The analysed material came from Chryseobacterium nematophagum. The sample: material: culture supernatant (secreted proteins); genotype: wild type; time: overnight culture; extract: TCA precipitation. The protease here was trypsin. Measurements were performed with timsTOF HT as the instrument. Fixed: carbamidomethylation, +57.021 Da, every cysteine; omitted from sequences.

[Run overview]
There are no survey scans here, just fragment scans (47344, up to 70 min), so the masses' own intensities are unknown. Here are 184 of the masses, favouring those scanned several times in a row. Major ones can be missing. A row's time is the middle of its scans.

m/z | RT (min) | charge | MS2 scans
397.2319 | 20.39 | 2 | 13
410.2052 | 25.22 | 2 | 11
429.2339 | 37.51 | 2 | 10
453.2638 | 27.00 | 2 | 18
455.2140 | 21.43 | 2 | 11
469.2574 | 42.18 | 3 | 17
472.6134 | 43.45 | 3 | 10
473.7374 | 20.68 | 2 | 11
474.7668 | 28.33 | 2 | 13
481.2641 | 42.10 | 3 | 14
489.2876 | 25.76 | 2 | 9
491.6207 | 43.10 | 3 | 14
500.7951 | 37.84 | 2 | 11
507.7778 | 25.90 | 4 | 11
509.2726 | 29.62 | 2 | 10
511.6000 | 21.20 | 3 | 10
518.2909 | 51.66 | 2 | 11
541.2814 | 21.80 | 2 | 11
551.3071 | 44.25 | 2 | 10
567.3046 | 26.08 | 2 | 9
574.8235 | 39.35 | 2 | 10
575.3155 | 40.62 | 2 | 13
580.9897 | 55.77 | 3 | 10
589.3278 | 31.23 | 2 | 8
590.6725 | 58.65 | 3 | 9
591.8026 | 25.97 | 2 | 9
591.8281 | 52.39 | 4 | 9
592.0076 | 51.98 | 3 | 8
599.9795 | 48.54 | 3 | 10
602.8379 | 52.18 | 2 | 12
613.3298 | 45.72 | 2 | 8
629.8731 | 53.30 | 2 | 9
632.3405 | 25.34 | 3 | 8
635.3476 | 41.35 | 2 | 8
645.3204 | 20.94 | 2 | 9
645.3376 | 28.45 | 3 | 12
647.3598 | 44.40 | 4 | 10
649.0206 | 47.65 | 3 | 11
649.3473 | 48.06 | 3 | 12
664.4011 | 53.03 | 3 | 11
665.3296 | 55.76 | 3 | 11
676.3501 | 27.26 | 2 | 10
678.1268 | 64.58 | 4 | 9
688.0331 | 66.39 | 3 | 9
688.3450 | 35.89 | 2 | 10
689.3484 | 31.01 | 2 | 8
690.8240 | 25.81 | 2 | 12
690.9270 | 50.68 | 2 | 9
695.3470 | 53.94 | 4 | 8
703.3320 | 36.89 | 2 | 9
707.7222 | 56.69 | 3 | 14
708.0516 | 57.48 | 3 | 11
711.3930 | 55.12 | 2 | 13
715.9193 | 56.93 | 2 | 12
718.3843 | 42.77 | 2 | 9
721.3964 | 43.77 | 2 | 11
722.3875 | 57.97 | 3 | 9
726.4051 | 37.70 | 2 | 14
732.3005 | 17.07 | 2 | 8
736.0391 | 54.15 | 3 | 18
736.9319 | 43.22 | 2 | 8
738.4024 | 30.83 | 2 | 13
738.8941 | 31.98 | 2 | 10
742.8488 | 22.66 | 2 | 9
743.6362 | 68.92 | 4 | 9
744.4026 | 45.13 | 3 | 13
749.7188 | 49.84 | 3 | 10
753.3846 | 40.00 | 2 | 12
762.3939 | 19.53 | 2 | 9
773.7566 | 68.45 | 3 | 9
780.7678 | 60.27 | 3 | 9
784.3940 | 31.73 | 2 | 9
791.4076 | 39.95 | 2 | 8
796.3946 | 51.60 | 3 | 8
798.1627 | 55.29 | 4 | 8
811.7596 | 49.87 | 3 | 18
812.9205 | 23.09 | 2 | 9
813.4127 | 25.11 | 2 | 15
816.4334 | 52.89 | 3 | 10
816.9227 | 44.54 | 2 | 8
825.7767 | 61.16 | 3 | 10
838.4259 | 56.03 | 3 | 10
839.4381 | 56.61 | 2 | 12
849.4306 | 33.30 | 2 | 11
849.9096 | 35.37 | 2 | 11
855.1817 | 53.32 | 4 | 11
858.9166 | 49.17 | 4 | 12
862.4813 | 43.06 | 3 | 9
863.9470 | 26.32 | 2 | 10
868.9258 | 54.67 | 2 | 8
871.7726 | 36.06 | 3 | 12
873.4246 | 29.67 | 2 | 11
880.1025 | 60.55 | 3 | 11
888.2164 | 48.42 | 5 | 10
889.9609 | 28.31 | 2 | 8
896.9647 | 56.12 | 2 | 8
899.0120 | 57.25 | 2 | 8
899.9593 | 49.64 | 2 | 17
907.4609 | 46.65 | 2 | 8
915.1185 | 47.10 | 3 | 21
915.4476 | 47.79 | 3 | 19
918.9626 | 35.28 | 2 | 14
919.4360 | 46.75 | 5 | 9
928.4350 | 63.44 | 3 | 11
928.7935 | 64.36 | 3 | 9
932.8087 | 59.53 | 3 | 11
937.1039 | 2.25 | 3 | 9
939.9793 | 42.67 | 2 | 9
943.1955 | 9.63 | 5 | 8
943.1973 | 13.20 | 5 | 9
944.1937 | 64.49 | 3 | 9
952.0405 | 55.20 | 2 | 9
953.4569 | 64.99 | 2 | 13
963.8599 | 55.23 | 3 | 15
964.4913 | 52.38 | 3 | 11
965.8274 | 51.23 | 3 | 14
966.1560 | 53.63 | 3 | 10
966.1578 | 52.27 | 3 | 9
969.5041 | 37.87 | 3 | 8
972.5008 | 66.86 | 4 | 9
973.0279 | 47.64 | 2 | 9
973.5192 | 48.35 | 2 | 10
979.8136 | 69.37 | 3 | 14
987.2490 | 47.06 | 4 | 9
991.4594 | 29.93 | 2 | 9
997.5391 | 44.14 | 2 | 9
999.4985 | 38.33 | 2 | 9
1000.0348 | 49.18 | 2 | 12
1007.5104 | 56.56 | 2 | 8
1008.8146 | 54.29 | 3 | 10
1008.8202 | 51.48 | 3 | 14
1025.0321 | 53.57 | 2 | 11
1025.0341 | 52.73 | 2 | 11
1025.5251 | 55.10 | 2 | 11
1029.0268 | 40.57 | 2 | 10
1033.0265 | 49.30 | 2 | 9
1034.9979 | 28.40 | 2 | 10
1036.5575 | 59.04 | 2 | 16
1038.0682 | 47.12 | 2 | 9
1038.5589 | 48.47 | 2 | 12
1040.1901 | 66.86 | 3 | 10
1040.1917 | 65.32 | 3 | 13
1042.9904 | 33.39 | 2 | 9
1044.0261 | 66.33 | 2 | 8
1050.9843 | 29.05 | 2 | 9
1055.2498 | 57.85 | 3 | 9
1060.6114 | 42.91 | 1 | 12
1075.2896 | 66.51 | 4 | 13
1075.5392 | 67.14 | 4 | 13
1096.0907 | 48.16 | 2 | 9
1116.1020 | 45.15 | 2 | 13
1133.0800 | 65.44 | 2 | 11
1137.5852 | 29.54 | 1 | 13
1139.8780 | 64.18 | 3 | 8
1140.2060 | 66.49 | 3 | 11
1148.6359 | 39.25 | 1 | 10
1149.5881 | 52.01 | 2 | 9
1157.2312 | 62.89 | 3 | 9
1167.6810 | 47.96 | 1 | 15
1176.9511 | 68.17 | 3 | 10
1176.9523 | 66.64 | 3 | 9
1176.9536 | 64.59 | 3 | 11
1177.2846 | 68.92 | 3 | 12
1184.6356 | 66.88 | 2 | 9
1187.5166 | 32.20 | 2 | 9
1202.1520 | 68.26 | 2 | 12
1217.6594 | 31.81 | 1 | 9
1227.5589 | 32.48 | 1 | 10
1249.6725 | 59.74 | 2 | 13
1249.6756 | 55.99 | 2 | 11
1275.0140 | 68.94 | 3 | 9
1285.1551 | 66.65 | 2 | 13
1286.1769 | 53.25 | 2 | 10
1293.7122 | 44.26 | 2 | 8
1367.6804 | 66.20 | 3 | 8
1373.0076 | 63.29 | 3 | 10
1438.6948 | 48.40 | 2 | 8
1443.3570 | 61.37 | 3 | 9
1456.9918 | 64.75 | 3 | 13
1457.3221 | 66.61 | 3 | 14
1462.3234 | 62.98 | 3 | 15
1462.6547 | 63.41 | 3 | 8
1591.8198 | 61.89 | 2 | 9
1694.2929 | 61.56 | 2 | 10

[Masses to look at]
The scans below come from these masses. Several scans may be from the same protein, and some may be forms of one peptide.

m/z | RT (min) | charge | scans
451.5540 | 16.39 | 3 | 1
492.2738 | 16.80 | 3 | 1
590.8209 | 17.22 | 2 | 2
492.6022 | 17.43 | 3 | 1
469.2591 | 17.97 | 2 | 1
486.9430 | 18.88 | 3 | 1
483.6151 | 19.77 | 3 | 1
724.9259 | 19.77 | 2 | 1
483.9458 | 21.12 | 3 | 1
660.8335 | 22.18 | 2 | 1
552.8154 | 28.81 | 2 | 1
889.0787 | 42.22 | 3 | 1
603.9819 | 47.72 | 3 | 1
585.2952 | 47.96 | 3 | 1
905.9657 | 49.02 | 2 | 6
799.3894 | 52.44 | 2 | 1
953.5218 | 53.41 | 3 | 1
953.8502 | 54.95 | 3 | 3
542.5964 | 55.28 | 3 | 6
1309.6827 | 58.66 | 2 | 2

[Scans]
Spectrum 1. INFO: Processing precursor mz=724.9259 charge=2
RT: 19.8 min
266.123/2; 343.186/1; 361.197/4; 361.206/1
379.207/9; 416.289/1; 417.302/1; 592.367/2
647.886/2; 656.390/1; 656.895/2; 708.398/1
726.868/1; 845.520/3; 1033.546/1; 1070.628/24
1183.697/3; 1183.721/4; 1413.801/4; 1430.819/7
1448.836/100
Likeliest peptide: HQIPQSVKDKLR (confidence 0.90)
From: Uncharacterized protein (D1632_12735, A0A3M7L8Y0)
Peak identities:
mz,ion
845.520,y(7)+
1070.628,y(9)+
1183.721,y(10)+
592.367,y(10)++
656.390,y(11)++
266.123,b(2)+
379.207,b(3)+
1033.546,b(9)+
647.886,y(11)-NH3++
361.197,b(3)-H2O+
1448.836,precursor+

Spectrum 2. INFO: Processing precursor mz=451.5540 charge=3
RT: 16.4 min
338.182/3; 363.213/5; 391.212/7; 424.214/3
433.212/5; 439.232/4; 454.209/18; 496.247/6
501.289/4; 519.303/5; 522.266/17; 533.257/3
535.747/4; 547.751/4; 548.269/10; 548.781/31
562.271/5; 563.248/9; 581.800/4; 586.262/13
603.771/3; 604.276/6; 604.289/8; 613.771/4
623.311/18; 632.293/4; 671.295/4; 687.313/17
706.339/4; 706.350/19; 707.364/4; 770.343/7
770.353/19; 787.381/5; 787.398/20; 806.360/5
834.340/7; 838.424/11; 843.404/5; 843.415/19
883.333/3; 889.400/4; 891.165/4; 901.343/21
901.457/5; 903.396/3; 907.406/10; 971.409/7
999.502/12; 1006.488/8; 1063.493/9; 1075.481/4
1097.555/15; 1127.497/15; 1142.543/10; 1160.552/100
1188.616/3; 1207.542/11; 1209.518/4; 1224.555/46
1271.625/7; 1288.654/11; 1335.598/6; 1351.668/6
Likeliest peptide: KPGVHM[Oxidation]TM[Oxidation]TYR (confidence 0.99)
From: Uncharacterized protein (D1632_12735, A0A3M7L8Y0)
Peak identities:
mz,ion
338.182,y(2)+
439.232,y(3)+
586.262,y(4)+
687.313,y(5)+
834.340,y(6)+
971.409,y(7)+
535.747,y(8)++
1127.497,y(9)+
1224.555,y(10)+
519.303,b(5)+
522.266,y(4)-CH4SO+
623.311,y(5)-CH4SO+
770.353,y(6)-CH4SO+
907.406,y(7)-CH4SO+
1063.493,y(9)-CH4SO+
1160.552,y(10)-CH4SO+
1207.542,y(10)-NH3+
603.771,y(10)-H2O++
604.276,y(10)-NH3++
501.289,b(5)-H2O+
391.212,int(PGVH)

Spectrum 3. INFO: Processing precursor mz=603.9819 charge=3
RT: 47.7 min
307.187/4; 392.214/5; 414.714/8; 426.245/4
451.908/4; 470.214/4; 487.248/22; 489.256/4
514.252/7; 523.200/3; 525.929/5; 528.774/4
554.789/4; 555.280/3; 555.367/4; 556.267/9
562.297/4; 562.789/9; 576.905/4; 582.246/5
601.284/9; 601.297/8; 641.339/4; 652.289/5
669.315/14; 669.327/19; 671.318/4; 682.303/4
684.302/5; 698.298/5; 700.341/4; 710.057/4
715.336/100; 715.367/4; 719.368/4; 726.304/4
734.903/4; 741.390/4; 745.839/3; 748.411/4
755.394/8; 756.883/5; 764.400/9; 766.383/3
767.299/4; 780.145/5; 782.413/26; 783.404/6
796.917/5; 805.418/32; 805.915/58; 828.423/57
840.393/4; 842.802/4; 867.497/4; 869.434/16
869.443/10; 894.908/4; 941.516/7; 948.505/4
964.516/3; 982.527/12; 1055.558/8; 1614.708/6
Likeliest peptide: SLPTDLQNLINNPENK (confidence 0.99)
From: Uncharacterized protein (D1632_12735, A0A3M7L8Y0)
Peak identities:
mz,ion
487.248,y(4)+
601.297,y(5)+
715.336,y(6)+
828.423,y(7)+
414.714,y(7)++
941.516,y(8)+
1055.558,y(9)+
756.883,y(13)++
805.418,y(14)++
514.252,b(5)+
755.394,b(7)+
869.434,b(8)+
982.527,b(9)+
698.298,y(6)-NH3+
964.516,b(9)-H2O+
555.280,int(PTDLQ)
805.915,y(14)++ isotope

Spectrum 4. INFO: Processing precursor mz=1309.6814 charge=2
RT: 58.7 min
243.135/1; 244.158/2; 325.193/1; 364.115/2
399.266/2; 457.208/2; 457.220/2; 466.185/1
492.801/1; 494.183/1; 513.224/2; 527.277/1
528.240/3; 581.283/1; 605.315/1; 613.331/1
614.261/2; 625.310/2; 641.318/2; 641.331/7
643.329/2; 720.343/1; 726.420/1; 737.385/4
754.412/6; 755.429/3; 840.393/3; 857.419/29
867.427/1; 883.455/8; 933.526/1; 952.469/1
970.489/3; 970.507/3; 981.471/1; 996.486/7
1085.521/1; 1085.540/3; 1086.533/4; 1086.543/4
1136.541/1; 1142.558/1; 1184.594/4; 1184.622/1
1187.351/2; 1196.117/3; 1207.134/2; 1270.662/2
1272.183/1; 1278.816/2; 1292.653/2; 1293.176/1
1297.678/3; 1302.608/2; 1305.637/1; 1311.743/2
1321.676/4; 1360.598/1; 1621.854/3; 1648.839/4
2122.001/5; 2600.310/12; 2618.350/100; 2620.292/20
Likeliest peptide: NLNDALIQ[Deamidated]NPNLLVDIPCNELPK (confidence 0.95)
From: Uncharacterized protein (D1632_12735, A0A3M7L8Y0)
Peak identities:
mz,ion
857.419,y(7)+
970.507,y(8)+
1085.521,y(9)+
1184.594,y(10)+
1297.678,y(11)+
1621.854,y(14)+
1196.117,y(21)++
457.208,b(4)+
528.240,b(5)+
641.331,b(6)+
754.412,b(7)+
883.455,b(8)+
1321.676,b(12)+
1648.839,b(15)+
840.393,y(7)-NH3+
737.385,b(7)-NH3+
613.331,a(6)+
2618.350,precursor+
614.261,int(PCNEL)

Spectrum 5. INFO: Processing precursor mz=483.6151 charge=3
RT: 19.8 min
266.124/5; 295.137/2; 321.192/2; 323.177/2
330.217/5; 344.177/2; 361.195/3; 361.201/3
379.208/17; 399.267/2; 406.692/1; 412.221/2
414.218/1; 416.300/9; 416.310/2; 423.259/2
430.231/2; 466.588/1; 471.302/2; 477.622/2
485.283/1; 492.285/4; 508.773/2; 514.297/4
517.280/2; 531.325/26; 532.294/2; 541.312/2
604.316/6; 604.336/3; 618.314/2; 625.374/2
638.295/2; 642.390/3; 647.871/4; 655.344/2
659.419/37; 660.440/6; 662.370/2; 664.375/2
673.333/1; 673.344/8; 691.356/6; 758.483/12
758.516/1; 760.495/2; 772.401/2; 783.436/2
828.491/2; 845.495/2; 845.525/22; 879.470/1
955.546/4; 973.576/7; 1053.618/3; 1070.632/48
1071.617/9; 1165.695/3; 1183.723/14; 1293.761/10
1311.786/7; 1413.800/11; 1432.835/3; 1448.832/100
The same neutral mass as scan 1, in a different charge state and at about the same time. Shared peaks include that scan's b(2)+, b(3)+, y(7)+, y(9)+ and y(10)+.
Likeliest peptide: HQIPQSVKDKLR (confidence 0.99)
From: Uncharacterized protein (D1632_12735, A0A3M7L8Y0)
Peak identities:
mz,ion
416.300,y(3)+
531.325,y(4)+
659.419,y(5)+
330.217,y(5)++
758.483,y(6)+
845.525,y(7)+
423.259,y(7)++
973.576,y(8)+
1070.632,y(9)+
1183.723,y(10)+
1311.786,y(11)+
266.124,b(2)+
379.208,b(3)+
604.316,b(5)+
691.356,b(6)+
517.280,b(9)++
399.267,y(3)-NH3+
514.297,y(4)-NH3+
642.390,y(5)-NH3+
828.491,y(7)-NH3+
1053.618,y(9)-NH3+
1165.695,y(10)-H2O+
1293.761,y(11)-H2O+
647.871,y(11)-NH3++
361.201,b(3)-H2O+
673.344,b(6)-H2O+
772.401,b(7)-H2O+
1448.832,precursor+
412.221,int(PQSV)
430.231,int(SVKD)
655.344,int(PQSVKD)

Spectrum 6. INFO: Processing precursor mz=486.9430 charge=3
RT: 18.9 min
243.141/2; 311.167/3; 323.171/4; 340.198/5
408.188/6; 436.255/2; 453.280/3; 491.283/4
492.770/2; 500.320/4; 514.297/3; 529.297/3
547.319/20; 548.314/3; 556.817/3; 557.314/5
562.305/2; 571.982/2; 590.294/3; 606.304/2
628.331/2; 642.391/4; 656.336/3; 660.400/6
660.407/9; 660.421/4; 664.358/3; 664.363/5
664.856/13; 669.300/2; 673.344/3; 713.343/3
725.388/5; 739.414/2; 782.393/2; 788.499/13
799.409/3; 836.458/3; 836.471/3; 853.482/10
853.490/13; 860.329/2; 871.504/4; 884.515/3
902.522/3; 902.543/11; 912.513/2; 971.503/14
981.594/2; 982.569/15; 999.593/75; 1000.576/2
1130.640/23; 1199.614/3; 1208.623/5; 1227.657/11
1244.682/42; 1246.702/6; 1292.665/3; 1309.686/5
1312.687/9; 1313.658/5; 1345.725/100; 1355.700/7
Likeliest peptide: ITNMPNKLGTNKK (confidence 0.99)
From: Uncharacterized protein (D1632_12735, A0A3M7L8Y0)
Peak identities:
mz,ion
547.319,y(5)+
660.407,y(6)+
788.499,y(7)+
902.543,y(8)+
999.593,y(9)+
1130.640,y(10)+
1244.682,y(11)+
1345.725,y(12)+
799.409,b(7)+
912.513,b(8)+
1312.687,b(12)+
642.391,y(6)-H2O+
884.515,y(8)-H2O+
981.594,y(9)-H2O+
982.569,y(9)-NH3+
556.817,y(10)-H2O++
557.314,y(10)-NH3++
1227.657,y(11)-NH3+
664.363,y(12)-H2O++
664.856,y(12)-NH3++
311.167,b(3)-H2O+
782.393,b(7)-NH3+
340.198,int(PNK)
453.280,int(PNKL)

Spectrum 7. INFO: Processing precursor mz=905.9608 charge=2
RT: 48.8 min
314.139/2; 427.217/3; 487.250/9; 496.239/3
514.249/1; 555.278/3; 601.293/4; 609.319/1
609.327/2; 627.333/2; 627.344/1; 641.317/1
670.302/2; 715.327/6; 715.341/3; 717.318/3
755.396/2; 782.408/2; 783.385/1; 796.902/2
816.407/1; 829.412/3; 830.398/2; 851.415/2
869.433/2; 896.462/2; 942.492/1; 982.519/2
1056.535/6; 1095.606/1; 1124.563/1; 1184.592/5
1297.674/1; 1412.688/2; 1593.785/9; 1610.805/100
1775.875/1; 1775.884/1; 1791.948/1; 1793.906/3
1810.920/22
Compared with scan 3, this peptide measures about 0.98 Da heavier. Recurring here: that scan's b(5)+, b(7)+, b(8)+, b(9)+, y(4)+ and y(5)+. Shifted by that mass: scan 3's y(7)+ to 829.412, y(8)+ to 942.492, y(9)+ to 1056.535.
Likeliest peptide: SLPTDLQNLIN[Deamidated]NPENK (confidence 0.95)
From: Uncharacterized protein (D1632_12735, A0A3M7L8Y0)
Peak identities:
mz,ion
487.250,y(4)+
601.293,y(5)+
829.412,y(7)+
942.492,y(8)+
1056.535,y(9)+
1184.592,y(10)+
1297.674,y(11)+
1412.688,y(12)+
1610.805,y(14)+
514.249,b(5)+
627.333,b(6)+
755.396,b(7)+
869.433,b(8)+
982.519,b(9)+
1095.606,b(10)+
1593.785,y(14)-NH3+
796.902,y(14)-H2O++
496.239,b(5)-H2O+
609.327,b(6)-H2O+
851.415,b(8)-H2O+
1810.920,precursor+
427.217,int(LPTD)
555.278,int(PTDLQ)

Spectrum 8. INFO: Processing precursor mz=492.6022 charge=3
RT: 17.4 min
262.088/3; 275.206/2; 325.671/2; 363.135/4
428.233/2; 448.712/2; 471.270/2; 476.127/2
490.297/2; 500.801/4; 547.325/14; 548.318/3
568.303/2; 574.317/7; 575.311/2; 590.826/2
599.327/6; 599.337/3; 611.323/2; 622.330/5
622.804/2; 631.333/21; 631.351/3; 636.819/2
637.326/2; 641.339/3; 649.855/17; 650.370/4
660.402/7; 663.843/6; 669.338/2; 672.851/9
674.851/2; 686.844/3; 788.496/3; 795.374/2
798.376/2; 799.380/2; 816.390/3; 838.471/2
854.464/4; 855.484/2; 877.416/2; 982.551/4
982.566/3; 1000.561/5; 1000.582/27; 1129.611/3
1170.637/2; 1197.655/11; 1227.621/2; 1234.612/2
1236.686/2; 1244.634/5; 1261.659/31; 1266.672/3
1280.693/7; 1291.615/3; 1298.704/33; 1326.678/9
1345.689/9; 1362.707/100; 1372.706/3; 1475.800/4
Relative to scan 6, this peptide measures about 16.98 Da heavier. Shared peaks include scan 6's y(5)+, y(6)+ and y(7)+. Moved by the same mass: that scan's b(7)+ to 816.390, y(11)+ to 1261.659, y(12)+ to 1362.707.
Likeliest peptide: ITNM[Oxidation]PN[Deamidated]KLGTNKK (confidence 0.95)
From: Uncharacterized protein (D1632_12735, A0A3M7L8Y0)
Peak identities:
mz,ion
275.206,y(2)+
490.297,y(4)+
547.325,y(5)+
660.402,y(6)+
788.496,y(7)+
1000.582,y(9)+
500.801,y(9)++
574.317,y(10)++
1261.659,y(11)+
631.333,y(11)++
1362.707,y(12)+
816.390,b(7)+
982.566,y(9)-H2O+
1129.611,y(10)-H2O+
1197.655,y(11)-CH4SO+
1244.634,y(11)-NH3+
599.337,y(11)-CH4SO++
622.330,y(11)-H2O++
1298.704,y(12)-CH4SO+
1345.689,y(12)-NH3+
672.851,y(12)-H2O++
798.376,b(7)-H2O+
799.380,b(7)-NH3+
471.270,precursor-CH4SO+++
1475.800,precursor+
262.088,int(NM[Oxidation])
363.135,int(TNM[Oxidation])

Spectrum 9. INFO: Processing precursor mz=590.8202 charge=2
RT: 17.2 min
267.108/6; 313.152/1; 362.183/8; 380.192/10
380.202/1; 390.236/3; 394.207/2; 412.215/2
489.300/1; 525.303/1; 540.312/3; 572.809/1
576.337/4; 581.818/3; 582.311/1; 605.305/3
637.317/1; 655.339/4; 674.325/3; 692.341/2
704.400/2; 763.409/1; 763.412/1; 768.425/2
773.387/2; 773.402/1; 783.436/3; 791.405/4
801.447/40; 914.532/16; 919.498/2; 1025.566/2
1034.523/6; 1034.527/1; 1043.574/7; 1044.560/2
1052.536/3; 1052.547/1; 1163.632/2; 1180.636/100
Likeliest peptide: HQ[Deamidated]IPQSVKDK (confidence 0.99)
From: Uncharacterized protein (D1632_12735, A0A3M7L8Y0)
Peak identities:
mz,ion
390.236,y(3)+
489.300,y(4)+
576.337,y(5)+
704.400,y(6)+
801.447,y(7)+
914.532,y(8)+
1043.574,y(9)+
267.108,b(2)+
380.192,b(3)+
605.305,b(5)+
692.341,b(6)+
791.405,b(7)+
919.498,b(8)+
1034.527,b(9)+
783.436,y(7)-H2O+
1025.566,y(9)-H2O+
362.183,b(3)-H2O+
674.325,b(6)-H2O+
773.387,b(7)-H2O+
763.412,a(7)+
581.818,precursor-H2O++
582.311,precursor-NH3++
1180.636,precursor+
313.152,int(PQS)
540.312,int(PQSVK)
655.339,int(PQSVKD)

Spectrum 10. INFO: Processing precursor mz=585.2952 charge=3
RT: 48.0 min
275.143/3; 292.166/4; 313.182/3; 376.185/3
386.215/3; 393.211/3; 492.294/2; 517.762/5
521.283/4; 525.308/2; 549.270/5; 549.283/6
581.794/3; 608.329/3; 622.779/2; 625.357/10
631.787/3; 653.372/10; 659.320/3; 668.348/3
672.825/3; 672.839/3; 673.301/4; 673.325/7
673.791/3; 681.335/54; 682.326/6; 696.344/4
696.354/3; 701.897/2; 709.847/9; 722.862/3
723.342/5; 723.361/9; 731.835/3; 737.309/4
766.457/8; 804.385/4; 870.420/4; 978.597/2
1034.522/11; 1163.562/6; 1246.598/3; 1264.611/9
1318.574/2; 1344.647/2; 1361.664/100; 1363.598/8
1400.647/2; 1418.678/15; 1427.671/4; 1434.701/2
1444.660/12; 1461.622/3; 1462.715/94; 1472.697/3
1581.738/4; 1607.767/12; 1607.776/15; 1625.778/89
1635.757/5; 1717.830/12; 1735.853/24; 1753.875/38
Likeliest peptide: KYTPTEFFDFFRR (confidence 0.99)
From: Uncharacterized protein (D1632_12735, A0A3M7L8Y0)
Peak identities:
mz,ion
625.357,y(4)+
313.182,y(4)++
1034.522,y(7)+
517.762,y(7)++
1163.562,y(8)+
1264.611,y(9)+
1361.664,y(10)+
681.335,y(10)++
1462.715,y(11)+
1625.778,y(12)+
292.166,b(2)+
393.211,b(3)+
608.329,y(4)-NH3+
723.361,y(5)-NH3+
870.420,y(6)-NH3+
1246.598,y(9)-H2O+
1344.647,y(10)-NH3+
672.825,y(10)-NH3++
723.342,y(11)-NH3++
1607.767,y(12)-H2O+
804.385,y(12)-H2O++
376.185,b(3)-NH3+
1753.875,precursor+
737.309,int(PTEFFD)

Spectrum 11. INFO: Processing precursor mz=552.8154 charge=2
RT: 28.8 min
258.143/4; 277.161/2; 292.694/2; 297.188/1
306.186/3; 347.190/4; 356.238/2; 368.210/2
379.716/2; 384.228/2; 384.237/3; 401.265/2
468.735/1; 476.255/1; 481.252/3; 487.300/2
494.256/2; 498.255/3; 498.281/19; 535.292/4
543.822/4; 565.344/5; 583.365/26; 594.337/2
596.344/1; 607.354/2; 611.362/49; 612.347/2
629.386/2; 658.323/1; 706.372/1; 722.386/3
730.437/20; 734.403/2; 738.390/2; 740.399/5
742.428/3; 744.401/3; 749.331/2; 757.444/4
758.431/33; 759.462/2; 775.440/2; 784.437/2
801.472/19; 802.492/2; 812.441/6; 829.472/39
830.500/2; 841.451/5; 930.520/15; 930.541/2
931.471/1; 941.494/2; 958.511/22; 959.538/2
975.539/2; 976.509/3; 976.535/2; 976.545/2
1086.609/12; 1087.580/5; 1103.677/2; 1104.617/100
Likeliest peptide: RNINLFAEK (confidence 0.99)
From: Uncharacterized protein (D1632_12735, A0A3M7L8Y0)
Peak identities:
mz,ion
347.190,y(3)+
494.256,y(4)+
607.354,y(5)+
384.237,b(3)+
498.281,b(4)+
611.362,b(5)+
306.186,b(5)++
758.431,b(6)+
379.716,b(6)++
829.472,b(7)+
958.511,b(8)+
258.143,y(2)-H2O+
476.255,y(4)-H2O+
930.520,y(8)-H2O+
931.471,y(8)-NH3+
481.252,b(4)-NH3+
594.337,b(5)-NH3+
812.441,b(7)-NH3+
941.494,b(8)-NH3+
356.238,a(3)+
583.365,a(5)+
730.437,a(6)+
801.472,a(7)+
1104.617,precursor+

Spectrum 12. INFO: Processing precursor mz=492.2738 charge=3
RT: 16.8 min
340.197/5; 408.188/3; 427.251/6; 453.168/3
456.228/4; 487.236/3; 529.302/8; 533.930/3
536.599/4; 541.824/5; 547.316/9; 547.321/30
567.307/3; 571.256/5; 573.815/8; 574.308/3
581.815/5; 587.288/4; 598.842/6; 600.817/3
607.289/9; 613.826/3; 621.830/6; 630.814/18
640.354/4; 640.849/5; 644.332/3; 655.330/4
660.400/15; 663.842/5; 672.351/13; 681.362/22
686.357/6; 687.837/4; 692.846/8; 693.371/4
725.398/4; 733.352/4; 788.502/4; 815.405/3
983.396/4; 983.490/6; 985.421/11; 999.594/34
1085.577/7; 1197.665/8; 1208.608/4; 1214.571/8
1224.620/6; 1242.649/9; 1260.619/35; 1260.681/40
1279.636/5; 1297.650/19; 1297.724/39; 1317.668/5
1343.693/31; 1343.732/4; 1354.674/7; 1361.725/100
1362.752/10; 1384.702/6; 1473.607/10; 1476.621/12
Compared with scan 8, this peptide measures about 0.99 Da lighter. The peaks in common include that scan's y(5)+, y(6)+ and y(7)+. Moved by the same mass, divided by the ion's charge: scan 8's b(7)+ to 815.405, y(9)+ to 999.594, y(10)++ to 573.815, y(11)+ to 1260.681, y(12)+ to 1361.725.
Likeliest peptide: ITNM[Oxidation]PNKLGTNKK (confidence 0.99)
From: Uncharacterized protein (D1632_12735, A0A3M7L8Y0)
Peak identities:
mz,ion
547.321,y(5)+
660.400,y(6)+
788.502,y(7)+
999.594,y(9)+
573.815,y(10)++
1260.681,y(11)+
1361.725,y(12)+
681.362,y(12)++
815.405,b(7)+
600.817,b(11)++
529.302,y(5)-H2O+
541.824,y(10)-CH4SO++
1242.649,y(11)-H2O+
621.830,y(11)-H2O++
1297.724,y(12)-CH4SO+
1343.693,y(12)-H2O+
672.351,y(12)-H2O++
456.228,b(8)-NH3++
340.197,int(PNK)
487.236,int(M[Oxidation]PNK)

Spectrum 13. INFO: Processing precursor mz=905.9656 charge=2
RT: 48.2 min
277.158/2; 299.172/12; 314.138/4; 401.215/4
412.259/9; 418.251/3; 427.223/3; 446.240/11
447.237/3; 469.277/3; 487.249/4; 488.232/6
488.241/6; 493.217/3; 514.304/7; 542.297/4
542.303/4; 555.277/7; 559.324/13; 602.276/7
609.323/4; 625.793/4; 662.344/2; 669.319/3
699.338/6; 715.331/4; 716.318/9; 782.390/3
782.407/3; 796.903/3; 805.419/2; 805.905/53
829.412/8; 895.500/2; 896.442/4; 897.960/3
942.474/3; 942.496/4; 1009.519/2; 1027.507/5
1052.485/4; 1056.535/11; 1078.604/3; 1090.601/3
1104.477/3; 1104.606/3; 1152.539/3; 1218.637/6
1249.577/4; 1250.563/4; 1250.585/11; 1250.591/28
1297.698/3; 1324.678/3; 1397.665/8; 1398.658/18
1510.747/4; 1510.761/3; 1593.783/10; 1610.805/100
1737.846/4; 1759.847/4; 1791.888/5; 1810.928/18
Same precursor as scan 7. A modification may sit on another residue here, which would move the fragments between the two sites. The peaks in common include that scan's y(4)+, y(7)+, y(8)+, y(9)+, y(11)+ and y(14)+.
Likeliest peptide: SLPTDLQNLINN[Deamidated]PENK (confidence 0.70); else SLPTDLQNLINNPEN[Deamidated]K (confidence 0.20)
The doubt is over which residue is modified.
From: Uncharacterized protein (D1632_12735, A0A3M7L8Y0)
Peak identities (top candidate):
mz,ion
487.249,y(4)+
602.276,y(5)+
716.318,y(6)+
829.412,y(7)+
942.496,y(8)+
1056.535,y(9)+
1297.698,y(11)+
1610.805,y(14)+
805.905,y(14)++
1324.678,b(12)+
1593.783,y(14)-NH3+
796.903,y(14)-H2O++
609.323,b(6)-H2O+
1810.928,precursor+
427.223,int(LPTD)
469.277,int(LQNL)
555.277,int(PTDLQ)
669.319,int(PTDLQN)

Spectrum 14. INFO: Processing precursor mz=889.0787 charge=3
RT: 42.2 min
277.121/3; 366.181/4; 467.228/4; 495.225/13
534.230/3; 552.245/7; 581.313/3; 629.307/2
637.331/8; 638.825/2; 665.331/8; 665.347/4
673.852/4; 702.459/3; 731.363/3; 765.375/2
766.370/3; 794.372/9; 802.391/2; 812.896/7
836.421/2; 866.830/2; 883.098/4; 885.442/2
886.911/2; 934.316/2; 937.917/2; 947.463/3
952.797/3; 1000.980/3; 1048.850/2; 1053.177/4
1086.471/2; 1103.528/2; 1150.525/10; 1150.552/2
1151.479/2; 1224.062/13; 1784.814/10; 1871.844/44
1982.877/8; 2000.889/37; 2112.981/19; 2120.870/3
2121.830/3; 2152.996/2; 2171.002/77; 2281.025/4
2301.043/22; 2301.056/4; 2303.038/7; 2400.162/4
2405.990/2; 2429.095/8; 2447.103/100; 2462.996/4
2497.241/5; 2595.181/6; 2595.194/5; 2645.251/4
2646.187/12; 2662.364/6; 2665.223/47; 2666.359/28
Likeliest peptide: AFFEGLQ[Deamidated]SCYDANNSEESKNIIK (confidence 0.99)
From: Uncharacterized protein (D1632_12735, A0A3M7L8Y0)
Peak identities:
mz,ion
702.459,y(6)+
581.313,y(10)++
673.852,y(12)++
731.363,y(13)++
812.896,y(14)++
1784.814,y(15)+
1871.844,y(16)+
2000.889,y(17)+
2171.002,y(19)+
1150.525,y(20)++
2447.103,y(21)+
1224.062,y(21)++
366.181,b(3)+
495.225,b(4)+
552.245,b(5)+
665.331,b(6)+
794.372,b(7)+
1982.877,y(17)-H2O+
2152.996,y(19)-H2O+
2429.095,y(21)-H2O+
534.230,b(5)-H2O+
467.228,a(4)+
637.331,a(6)+
2665.223,precursor+
277.121,int(FE)

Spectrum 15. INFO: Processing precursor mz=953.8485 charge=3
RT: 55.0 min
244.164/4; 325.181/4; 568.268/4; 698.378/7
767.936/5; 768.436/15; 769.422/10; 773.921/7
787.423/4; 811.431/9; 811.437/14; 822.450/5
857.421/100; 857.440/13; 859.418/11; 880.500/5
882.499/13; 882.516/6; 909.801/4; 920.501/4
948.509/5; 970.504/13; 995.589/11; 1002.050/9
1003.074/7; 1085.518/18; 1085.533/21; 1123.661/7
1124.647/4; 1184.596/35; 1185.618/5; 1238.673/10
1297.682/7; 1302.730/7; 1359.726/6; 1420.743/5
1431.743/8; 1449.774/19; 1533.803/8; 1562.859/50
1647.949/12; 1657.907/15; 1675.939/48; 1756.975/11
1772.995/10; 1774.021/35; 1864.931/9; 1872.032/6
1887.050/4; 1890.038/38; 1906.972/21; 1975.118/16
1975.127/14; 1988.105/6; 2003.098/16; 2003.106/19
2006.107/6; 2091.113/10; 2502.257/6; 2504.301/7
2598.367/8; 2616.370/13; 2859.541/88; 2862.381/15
Against scan 4, this peptide measures about 241.18 Da heavier. Shared peaks include that scan's y(7)+, y(8)+, y(9)+, y(10)+ and y(11)+. Shifted by that mass: scan 4's b(4)+ to 698.378 (b(6)+ here), b(5)+ to 769.422 (b(7)+ here), b(6)+ to 882.499 (b(8)+ here), b(7)+ to 995.589 (b(9)+ here), b(8)+ to 1124.647 (b(10)+ here).
Likeliest peptide: IKNLNDALIQ[Deamidated]NPNLLVDIPCNELPK (confidence 0.50); else IKNLNDALIQN[Deamidated]PNLLVDIPCNELPK (confidence 0.45)
The doubt is over which residue is modified.
From: Uncharacterized protein (D1632_12735, A0A3M7L8Y0)
Peak identities (top candidate):
mz,ion
244.164,y(2)+
857.421,y(7)+
970.504,y(8)+
1085.533,y(9)+
1184.596,y(10)+
1297.682,y(11)+
811.437,y(14)++
1864.931,y(16)+
2091.113,y(18)+
2504.301,y(22)+
698.378,b(6)+
769.422,b(7)+
882.499,b(8)+
995.589,b(9)+
1124.647,b(10)+
1238.673,b(11)+
1449.774,b(13)+
1562.859,b(14)+
1675.939,b(15)+
1890.038,b(17)+
2003.106,b(18)+
1002.050,b(18)++
2616.370,b(23)+
1431.743,b(13)-H2O+
1657.907,b(15)-H2O+
1756.975,b(16)-H2O+
1872.032,b(17)-H2O+
2598.367,b(23)-H2O+
1647.949,a(15)+
1975.118,a(18)+
2859.541,precursor+

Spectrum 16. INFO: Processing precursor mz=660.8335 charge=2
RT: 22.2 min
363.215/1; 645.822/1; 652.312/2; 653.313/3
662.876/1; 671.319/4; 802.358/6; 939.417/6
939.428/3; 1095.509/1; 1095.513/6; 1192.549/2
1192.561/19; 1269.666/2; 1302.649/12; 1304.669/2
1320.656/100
Compared with scan 2, this peptide measures about 31.99 Da lighter. Moved by the same mass: scan 2's y(6)+ to 802.358, y(7)+ to 939.417, y(9)+ to 1095.509, y(10)+ to 1192.561.
Likeliest peptide: KPGVHMTMTYR (confidence 0.99)
From: Uncharacterized protein (D1632_12735, A0A3M7L8Y0)
Peak identities:
mz,ion
671.319,y(5)+
802.358,y(6)+
939.417,y(7)+
1095.509,y(9)+
1192.561,y(10)+
653.313,y(5)-H2O+
652.312,precursor-NH3++
1320.656,precursor+

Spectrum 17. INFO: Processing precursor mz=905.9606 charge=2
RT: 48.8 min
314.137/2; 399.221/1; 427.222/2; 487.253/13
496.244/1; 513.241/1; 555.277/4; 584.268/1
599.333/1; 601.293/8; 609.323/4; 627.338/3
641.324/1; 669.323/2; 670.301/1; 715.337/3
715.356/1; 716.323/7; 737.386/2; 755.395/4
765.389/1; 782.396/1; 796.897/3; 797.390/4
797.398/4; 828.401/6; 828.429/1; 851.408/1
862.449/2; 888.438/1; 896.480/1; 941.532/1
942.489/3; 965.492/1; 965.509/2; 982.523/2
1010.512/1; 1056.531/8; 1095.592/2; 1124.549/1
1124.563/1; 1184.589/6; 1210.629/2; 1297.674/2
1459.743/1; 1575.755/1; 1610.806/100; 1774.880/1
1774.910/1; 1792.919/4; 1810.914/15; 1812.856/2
The same precursor as scan 7 and at about the same time. Recurring here: scan 7's b(10)+, y(4)+, y(5)+, y(8)+, y(9)+, y(10)+, y(11)+ and y(14)+.
Likeliest peptide: SLPTDLQNLIN[Deamidated]NPENK (confidence 0.99)
From: Uncharacterized protein (D1632_12735, A0A3M7L8Y0)
Peak identities:
mz,ion
487.253,y(4)+
601.293,y(5)+
716.323,y(6)+
942.489,y(8)+
1056.531,y(9)+
1184.589,y(10)+
1297.674,y(11)+
1610.806,y(14)+
862.449,y(15)++
399.221,b(4)+
627.338,b(6)+
755.395,b(7)+
982.523,b(9)+
1095.592,b(10)+
1210.629,b(11)+
584.268,y(5)-NH3+
796.897,y(14)-H2O++
797.390,y(14)-NH3++
496.244,b(5)-H2O+
609.323,b(6)-H2O+
737.386,b(7)-H2O+
965.492,b(9)-NH3+
1810.914,precursor+
314.137,int(PTD)
427.222,int(LPTD)
555.277,int(PTDLQ)
669.323,int(PTDLQN)
797.398,y(14)-H2O++ isotope

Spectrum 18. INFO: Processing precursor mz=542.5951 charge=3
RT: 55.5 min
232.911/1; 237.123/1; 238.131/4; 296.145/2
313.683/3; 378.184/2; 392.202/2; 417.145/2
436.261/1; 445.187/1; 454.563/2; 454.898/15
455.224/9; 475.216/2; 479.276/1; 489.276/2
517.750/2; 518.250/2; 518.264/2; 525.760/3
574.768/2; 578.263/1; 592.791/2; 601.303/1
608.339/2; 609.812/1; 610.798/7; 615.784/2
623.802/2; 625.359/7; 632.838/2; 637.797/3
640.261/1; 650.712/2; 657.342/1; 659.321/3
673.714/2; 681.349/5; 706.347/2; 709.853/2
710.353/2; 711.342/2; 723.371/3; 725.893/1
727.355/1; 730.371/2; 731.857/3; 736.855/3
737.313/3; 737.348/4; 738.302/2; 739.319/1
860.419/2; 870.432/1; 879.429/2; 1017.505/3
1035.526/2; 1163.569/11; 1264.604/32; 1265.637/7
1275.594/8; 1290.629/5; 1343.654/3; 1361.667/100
Compared with scan 10, the neutral mass is about 128.10 Da lighter. Recurring here: that scan's y(4)+, y(8)+, y(9)+ and y(10)+.
Likeliest peptide: YTPTEFFDFFRR (confidence 0.99)
From: Uncharacterized protein (D1632_12735, A0A3M7L8Y0)
Peak identities:
mz,ion
625.359,y(4)+
1163.569,y(8)+
1264.604,y(9)+
1361.667,y(10)+
731.857,y(11)++
739.319,b(6)+
608.339,y(4)-NH3+
723.371,y(5)-NH3+
870.432,y(6)-NH3+
1017.505,y(7)-NH3+
623.802,y(9)-H2O++
1343.654,y(10)-H2O+
237.123,a(2)+
475.216,int(PTEF)
737.313,int(PTEFFD)

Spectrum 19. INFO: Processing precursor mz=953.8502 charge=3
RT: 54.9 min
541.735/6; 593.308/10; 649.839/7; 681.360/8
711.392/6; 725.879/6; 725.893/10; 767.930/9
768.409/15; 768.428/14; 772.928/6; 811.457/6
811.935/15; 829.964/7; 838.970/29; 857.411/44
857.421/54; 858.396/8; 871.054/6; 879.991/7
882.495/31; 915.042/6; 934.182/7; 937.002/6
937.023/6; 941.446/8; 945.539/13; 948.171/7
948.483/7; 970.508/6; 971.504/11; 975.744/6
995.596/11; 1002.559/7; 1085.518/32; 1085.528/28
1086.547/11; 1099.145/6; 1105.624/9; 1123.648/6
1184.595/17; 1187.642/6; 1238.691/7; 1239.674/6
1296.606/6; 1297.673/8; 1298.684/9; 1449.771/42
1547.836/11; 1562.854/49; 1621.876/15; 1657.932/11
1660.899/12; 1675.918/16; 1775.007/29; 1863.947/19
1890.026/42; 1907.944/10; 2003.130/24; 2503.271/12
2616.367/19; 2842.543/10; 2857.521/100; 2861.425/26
Against scan 4, the neutral mass is about 241.18 Da heavier. The peaks in common include scan 4's y(7)+, y(8)+, y(9)+, y(10)+, y(11)+ and y(14)+. Moved by the same mass: that scan's b(6)+ to 882.495 (b(8)+ here), b(7)+ to 995.596 (b(9)+ here), b(12)+ to 1562.854 (b(14)+ here), b(15)+ to 1890.026 (b(17)+ here).
Likeliest peptide: IKNLNDALIQN[Deamidated]PNLLVDIPCNELPK (confidence 0.75); else IKNLNDALIQNPN[Deamidated]LLVDIPCNELPK (confidence 0.20)
The doubt is over which residue is modified.
From: Uncharacterized protein (D1632_12735, A0A3M7L8Y0)
Peak identities (top candidate):
mz,ion
857.421,y(7)+
970.508,y(8)+
1085.528,y(9)+
1184.595,y(10)+
1297.673,y(11)+
1621.876,y(14)+
882.495,b(8)+
995.596,b(9)+
1123.648,b(10)+
1238.691,b(11)+
1449.771,b(13)+
1562.854,b(14)+
1675.918,b(15)+
1775.007,b(16)+
1890.026,b(17)+
945.539,b(17)++
2003.130,b(18)+
1187.642,b(21)++
2503.271,b(22)+
2616.367,b(23)+
681.360,b(6)-NH3+
1105.624,b(10)-H2O+
772.928,b(14)-H2O++
1657.932,b(15)-H2O+
829.964,b(15)-NH3++
937.002,b(17)-NH3++
948.171,precursor-NH3+++
1298.684,y(11)+ isotope

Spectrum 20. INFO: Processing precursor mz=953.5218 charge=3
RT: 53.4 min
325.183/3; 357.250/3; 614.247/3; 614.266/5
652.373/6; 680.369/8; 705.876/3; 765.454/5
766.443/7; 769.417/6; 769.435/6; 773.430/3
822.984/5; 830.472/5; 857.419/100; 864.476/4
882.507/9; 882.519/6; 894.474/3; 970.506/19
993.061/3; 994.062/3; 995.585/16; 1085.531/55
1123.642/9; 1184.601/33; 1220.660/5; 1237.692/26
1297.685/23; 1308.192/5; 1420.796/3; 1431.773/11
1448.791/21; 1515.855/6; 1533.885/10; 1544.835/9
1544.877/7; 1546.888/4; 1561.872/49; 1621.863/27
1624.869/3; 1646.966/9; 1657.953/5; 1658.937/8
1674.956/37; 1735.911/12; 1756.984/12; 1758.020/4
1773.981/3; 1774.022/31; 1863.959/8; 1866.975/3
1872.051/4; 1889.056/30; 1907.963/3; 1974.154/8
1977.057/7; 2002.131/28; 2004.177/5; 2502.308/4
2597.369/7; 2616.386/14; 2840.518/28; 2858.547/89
Compared with scan 4, this peptide measures about 240.20 Da heavier. Recurring here: scan 4's y(7)+, y(8)+, y(9)+, y(10)+, y(11)+ and y(14)+. Moved by the same mass: that scan's b(8)+ to 1123.642 (b(10)+ here), b(12)+ to 1561.872 (b(14)+ here), b(15)+ to 1889.056 (b(17)+ here).
Likeliest peptide: IKNLNDALIQNPNLLVDIPCNELPK (confidence 0.99)
From: Uncharacterized protein (D1632_12735, A0A3M7L8Y0)
Peak identities:
mz,ion
357.250,y(3)+
857.419,y(7)+
970.506,y(8)+
1085.531,y(9)+
1184.601,y(10)+
1297.685,y(11)+
1621.863,y(14)+
1735.911,y(15)+
1863.959,y(16)+
1977.057,y(17)+
769.417,b(7)+
882.507,b(8)+
995.585,b(9)+
1123.642,b(10)+
1237.692,b(11)+
1448.791,b(13)+
1561.872,b(14)+
1674.956,b(15)+
1774.022,b(16)+
1889.056,b(17)+
2002.131,b(18)+
2502.308,b(22)+
1308.192,b(23)++
680.369,b(6)-H2O+
1220.660,b(11)-NH3+
1431.773,b(13)-NH3+
1544.835,b(14)-NH3+
1756.984,b(16)-NH3+
993.061,b(18)-NH3++
2597.369,b(23)-H2O+
1420.796,a(13)+
1533.885,a(14)+
1646.966,a(15)+
2858.547,precursor+

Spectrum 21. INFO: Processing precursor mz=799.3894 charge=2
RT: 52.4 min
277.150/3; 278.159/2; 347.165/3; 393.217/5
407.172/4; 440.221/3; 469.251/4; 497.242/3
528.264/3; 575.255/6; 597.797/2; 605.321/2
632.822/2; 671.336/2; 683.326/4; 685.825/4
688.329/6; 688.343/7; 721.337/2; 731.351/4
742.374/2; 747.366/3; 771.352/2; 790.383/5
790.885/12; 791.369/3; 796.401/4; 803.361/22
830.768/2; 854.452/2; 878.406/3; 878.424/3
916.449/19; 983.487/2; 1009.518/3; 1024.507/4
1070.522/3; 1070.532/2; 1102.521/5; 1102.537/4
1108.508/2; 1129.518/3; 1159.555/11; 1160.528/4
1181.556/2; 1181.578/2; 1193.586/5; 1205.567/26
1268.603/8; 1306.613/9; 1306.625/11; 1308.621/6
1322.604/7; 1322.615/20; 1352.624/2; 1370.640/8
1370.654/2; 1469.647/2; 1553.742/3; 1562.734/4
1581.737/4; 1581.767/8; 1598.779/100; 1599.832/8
Against scan 10, the neutral mass is about 156.10 Da lighter. Shared peaks include scan 10's b(3)+. Moved by the same mass: that scan's y(4)+ to 469.251 (y(3)+ here), y(7)+ to 878.424 (y(6)+ here), y(9)+ to 1108.508 (y(8)+ here), y(10)+ to 1205.567 (y(9)+ here), y(11)+ to 1306.613 (y(10)+ here).
Likeliest peptide: KYTPTEFFDFFR (confidence 0.99)
From: Uncharacterized protein (D1632_12735, A0A3M7L8Y0)
Peak identities:
mz,ion
469.251,y(3)+
731.351,y(5)+
878.424,y(6)+
1108.508,y(8)+
1205.567,y(9)+
1306.613,y(10)+
1469.647,y(11)+
393.217,b(3)+
1129.518,b(9)+
790.383,precursor-H2O++
790.885,precursor-NH3++
Likely interfering peptide: YLYGWIDLNNDGR, charge 2, m/z 799.89; its peaks: y(3)+ 347.165, b(3)+ 440.221, b(4)+ 497.242, y(5)+ 575.255, b(6)+ 796.401, y(7)+ 803.361, y(8)+ 916.449, b(8)+ 1024.507, y(9)+ 1102.521, y(10)+ 1159.555, y(11)+ 1322.615

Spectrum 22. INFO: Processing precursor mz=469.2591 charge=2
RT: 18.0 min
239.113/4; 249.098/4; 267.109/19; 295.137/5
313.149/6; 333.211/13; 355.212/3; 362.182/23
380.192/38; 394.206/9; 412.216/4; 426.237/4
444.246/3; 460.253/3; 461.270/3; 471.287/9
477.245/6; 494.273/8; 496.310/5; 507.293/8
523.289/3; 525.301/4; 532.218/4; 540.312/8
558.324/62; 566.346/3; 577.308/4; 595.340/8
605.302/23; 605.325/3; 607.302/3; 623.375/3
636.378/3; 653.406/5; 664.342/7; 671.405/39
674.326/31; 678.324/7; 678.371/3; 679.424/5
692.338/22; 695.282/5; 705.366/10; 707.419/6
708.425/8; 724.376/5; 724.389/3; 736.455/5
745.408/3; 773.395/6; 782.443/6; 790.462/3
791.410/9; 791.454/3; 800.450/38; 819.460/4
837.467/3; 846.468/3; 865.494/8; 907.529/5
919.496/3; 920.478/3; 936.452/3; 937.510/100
Against scan 9, this peptide measures about 243.12 Da lighter. Recurring here: that scan's b(2)+, b(3)+, b(5)+, b(6)+ and b(7)+. Moved by the same mass: that scan's y(5)+ to 333.211 (y(3)+ here), y(6)+ to 461.270 (y(4)+ here), y(7)+ to 558.324 (y(5)+ here), y(8)+ to 671.405 (y(6)+ here), y(9)+ to 800.450 (y(7)+ here).
Likeliest peptide: HQ[Deamidated]IPQSVK (confidence 0.99)
From: Uncharacterized protein (D1632_12735, A0A3M7L8Y0)
Peak identities:
mz,ion
333.211,y(3)+
461.270,y(4)+
558.324,y(5)+
671.405,y(6)+
800.450,y(7)+
267.109,b(2)+
380.192,b(3)+
477.245,b(4)+
605.302,b(5)+
692.338,b(6)+
791.410,b(7)+
444.246,y(4)-NH3+
540.312,y(5)-H2O+
653.406,y(6)-H2O+
782.443,y(7)-H2O+
249.098,b(2)-H2O+
362.182,b(3)-H2O+
674.326,b(6)-H2O+
773.395,b(7)-H2O+
239.113,a(2)+
577.308,a(5)+
664.342,a(6)+
460.253,precursor-H2O++
937.510,precursor+
295.137,int(PQS-H2O)
313.149,int(PQS)
412.216,int(PQSV)
426.237,int(IPQS)

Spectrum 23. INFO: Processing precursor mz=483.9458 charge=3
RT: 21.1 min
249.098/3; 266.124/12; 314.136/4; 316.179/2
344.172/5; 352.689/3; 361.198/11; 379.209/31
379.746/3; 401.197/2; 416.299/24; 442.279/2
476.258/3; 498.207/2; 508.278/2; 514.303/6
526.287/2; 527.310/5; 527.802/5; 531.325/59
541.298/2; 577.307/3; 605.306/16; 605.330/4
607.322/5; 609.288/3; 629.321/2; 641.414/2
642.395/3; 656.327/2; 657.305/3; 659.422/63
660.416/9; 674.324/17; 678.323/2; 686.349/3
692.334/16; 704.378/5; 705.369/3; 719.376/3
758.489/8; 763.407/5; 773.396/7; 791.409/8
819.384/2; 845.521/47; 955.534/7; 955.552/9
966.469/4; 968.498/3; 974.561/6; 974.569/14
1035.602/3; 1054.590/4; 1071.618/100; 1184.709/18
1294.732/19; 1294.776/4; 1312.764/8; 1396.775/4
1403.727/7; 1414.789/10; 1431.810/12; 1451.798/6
Relative to scan 1, this peptide measures about 0.98 Da heavier. The peaks in common include scan 1's b(2)+, b(3)+ and y(7)+. Moved by the same mass: that scan's y(9)+ to 1071.618, y(10)+ to 1184.709.
Likeliest peptide: HQIPQ[Deamidated]SVKDKLR (confidence 0.99)
From: Uncharacterized protein (D1632_12735, A0A3M7L8Y0)
Peak identities:
mz,ion
416.299,y(3)+
531.325,y(4)+
659.422,y(5)+
758.489,y(6)+
379.746,y(6)++
845.521,y(7)+
974.561,y(8)+
1071.618,y(9)+
1184.709,y(10)+
1312.764,y(11)+
266.124,b(2)+
379.209,b(3)+
476.258,b(4)+
605.306,b(5)+
692.334,b(6)+
791.409,b(7)+
514.303,y(4)-NH3+
641.414,y(5)-H2O+
642.395,y(5)-NH3+
1054.590,y(9)-NH3+
527.310,y(9)-H2O++
527.802,y(9)-NH3++
1294.732,y(11)-H2O+
249.098,b(2)-NH3+
361.198,b(3)-H2O+
674.324,b(6)-H2O+
773.396,b(7)-H2O+
577.307,a(5)+
763.407,a(7)+
314.136,int(PQ[Deamidated]S)
541.298,int(PQ[Deamidated]SVK)
656.327,int(PQ[Deamidated]SVKD)

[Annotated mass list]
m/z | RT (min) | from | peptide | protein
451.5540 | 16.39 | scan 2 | KPGVHM[Oxidation]TM[Oxidation]TYR | Uncharacterized protein (A0A3M7L8Y0)
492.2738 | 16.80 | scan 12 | ITNM[Oxidation]PNKLGTNKK | Uncharacterized protein (A0A3M7L8Y0)
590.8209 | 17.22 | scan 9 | HQ[Deamidated]IPQSVKDK | Uncharacterized protein (A0A3M7L8Y0)
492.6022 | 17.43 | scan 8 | ITNM[Oxidation]PN[Deamidated]KLGTNKK | Uncharacterized protein (A0A3M7L8Y0)
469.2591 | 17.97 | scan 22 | HQ[Deamidated]IPQSVK | Uncharacterized protein (A0A3M7L8Y0)
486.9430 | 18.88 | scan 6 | ITNMPNKLGTNKK | Uncharacterized protein (A0A3M7L8Y0)
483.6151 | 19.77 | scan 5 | HQIPQSVKDKLR | Uncharacterized protein (A0A3M7L8Y0)
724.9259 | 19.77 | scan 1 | HQIPQSVKDKLR | Uncharacterized protein (A0A3M7L8Y0)
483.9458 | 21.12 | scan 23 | HQIPQ[Deamidated]SVKDKLR | Uncharacterized protein (A0A3M7L8Y0)
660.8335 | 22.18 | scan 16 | KPGVHMTMTYR | Uncharacterized protein (A0A3M7L8Y0)
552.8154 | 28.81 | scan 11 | RNINLFAEK | Uncharacterized protein (A0A3M7L8Y0)
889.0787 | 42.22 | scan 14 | AFFEGLQ[Deamidated]SCYDANNSEESKNIIK | Uncharacterized protein (A0A3M7L8Y0)
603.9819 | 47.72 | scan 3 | SLPTDLQNLINNPENK | Uncharacterized protein (A0A3M7L8Y0)
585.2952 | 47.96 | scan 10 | KYTPTEFFDFFRR | Uncharacterized protein (A0A3M7L8Y0)
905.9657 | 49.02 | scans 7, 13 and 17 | SLPTDLQNLIN[Deamidated]NPENK | Uncharacterized protein (A0A3M7L8Y0)
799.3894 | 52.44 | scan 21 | KYTPTEFFDFFR | Uncharacterized protein (A0A3M7L8Y0)
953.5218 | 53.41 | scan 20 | IKNLNDALIQNPNLLVDIPCNELPK | Uncharacterized protein (A0A3M7L8Y0)
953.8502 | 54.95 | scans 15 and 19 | IKNLNDALIQN[Deamidated]PNLLVDIPCNELPK (site uncertain) | Uncharacterized protein (A0A3M7L8Y0)
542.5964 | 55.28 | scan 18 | YTPTEFFDFFRR | Uncharacterized protein (A0A3M7L8Y0)
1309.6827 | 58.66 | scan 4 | NLNDALIQ[Deamidated]NPNLLVDIPCNELPK | Uncharacterized protein (A0A3M7L8Y0)

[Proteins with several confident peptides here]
- Scans 1, 2, 3, 4, 5, 6, 7, 8, 9, 10, 11, 12, 13, 14, 15, 16, 17, 18, 19, 20, 21, 22 and 23: 13 peptides of Uncharacterized protein (D1632_12735, A0A3M7L8Y0). These scans cover residues 190-200, 277-315, 359-383, 390-401 and 436-468 of its 635 residues.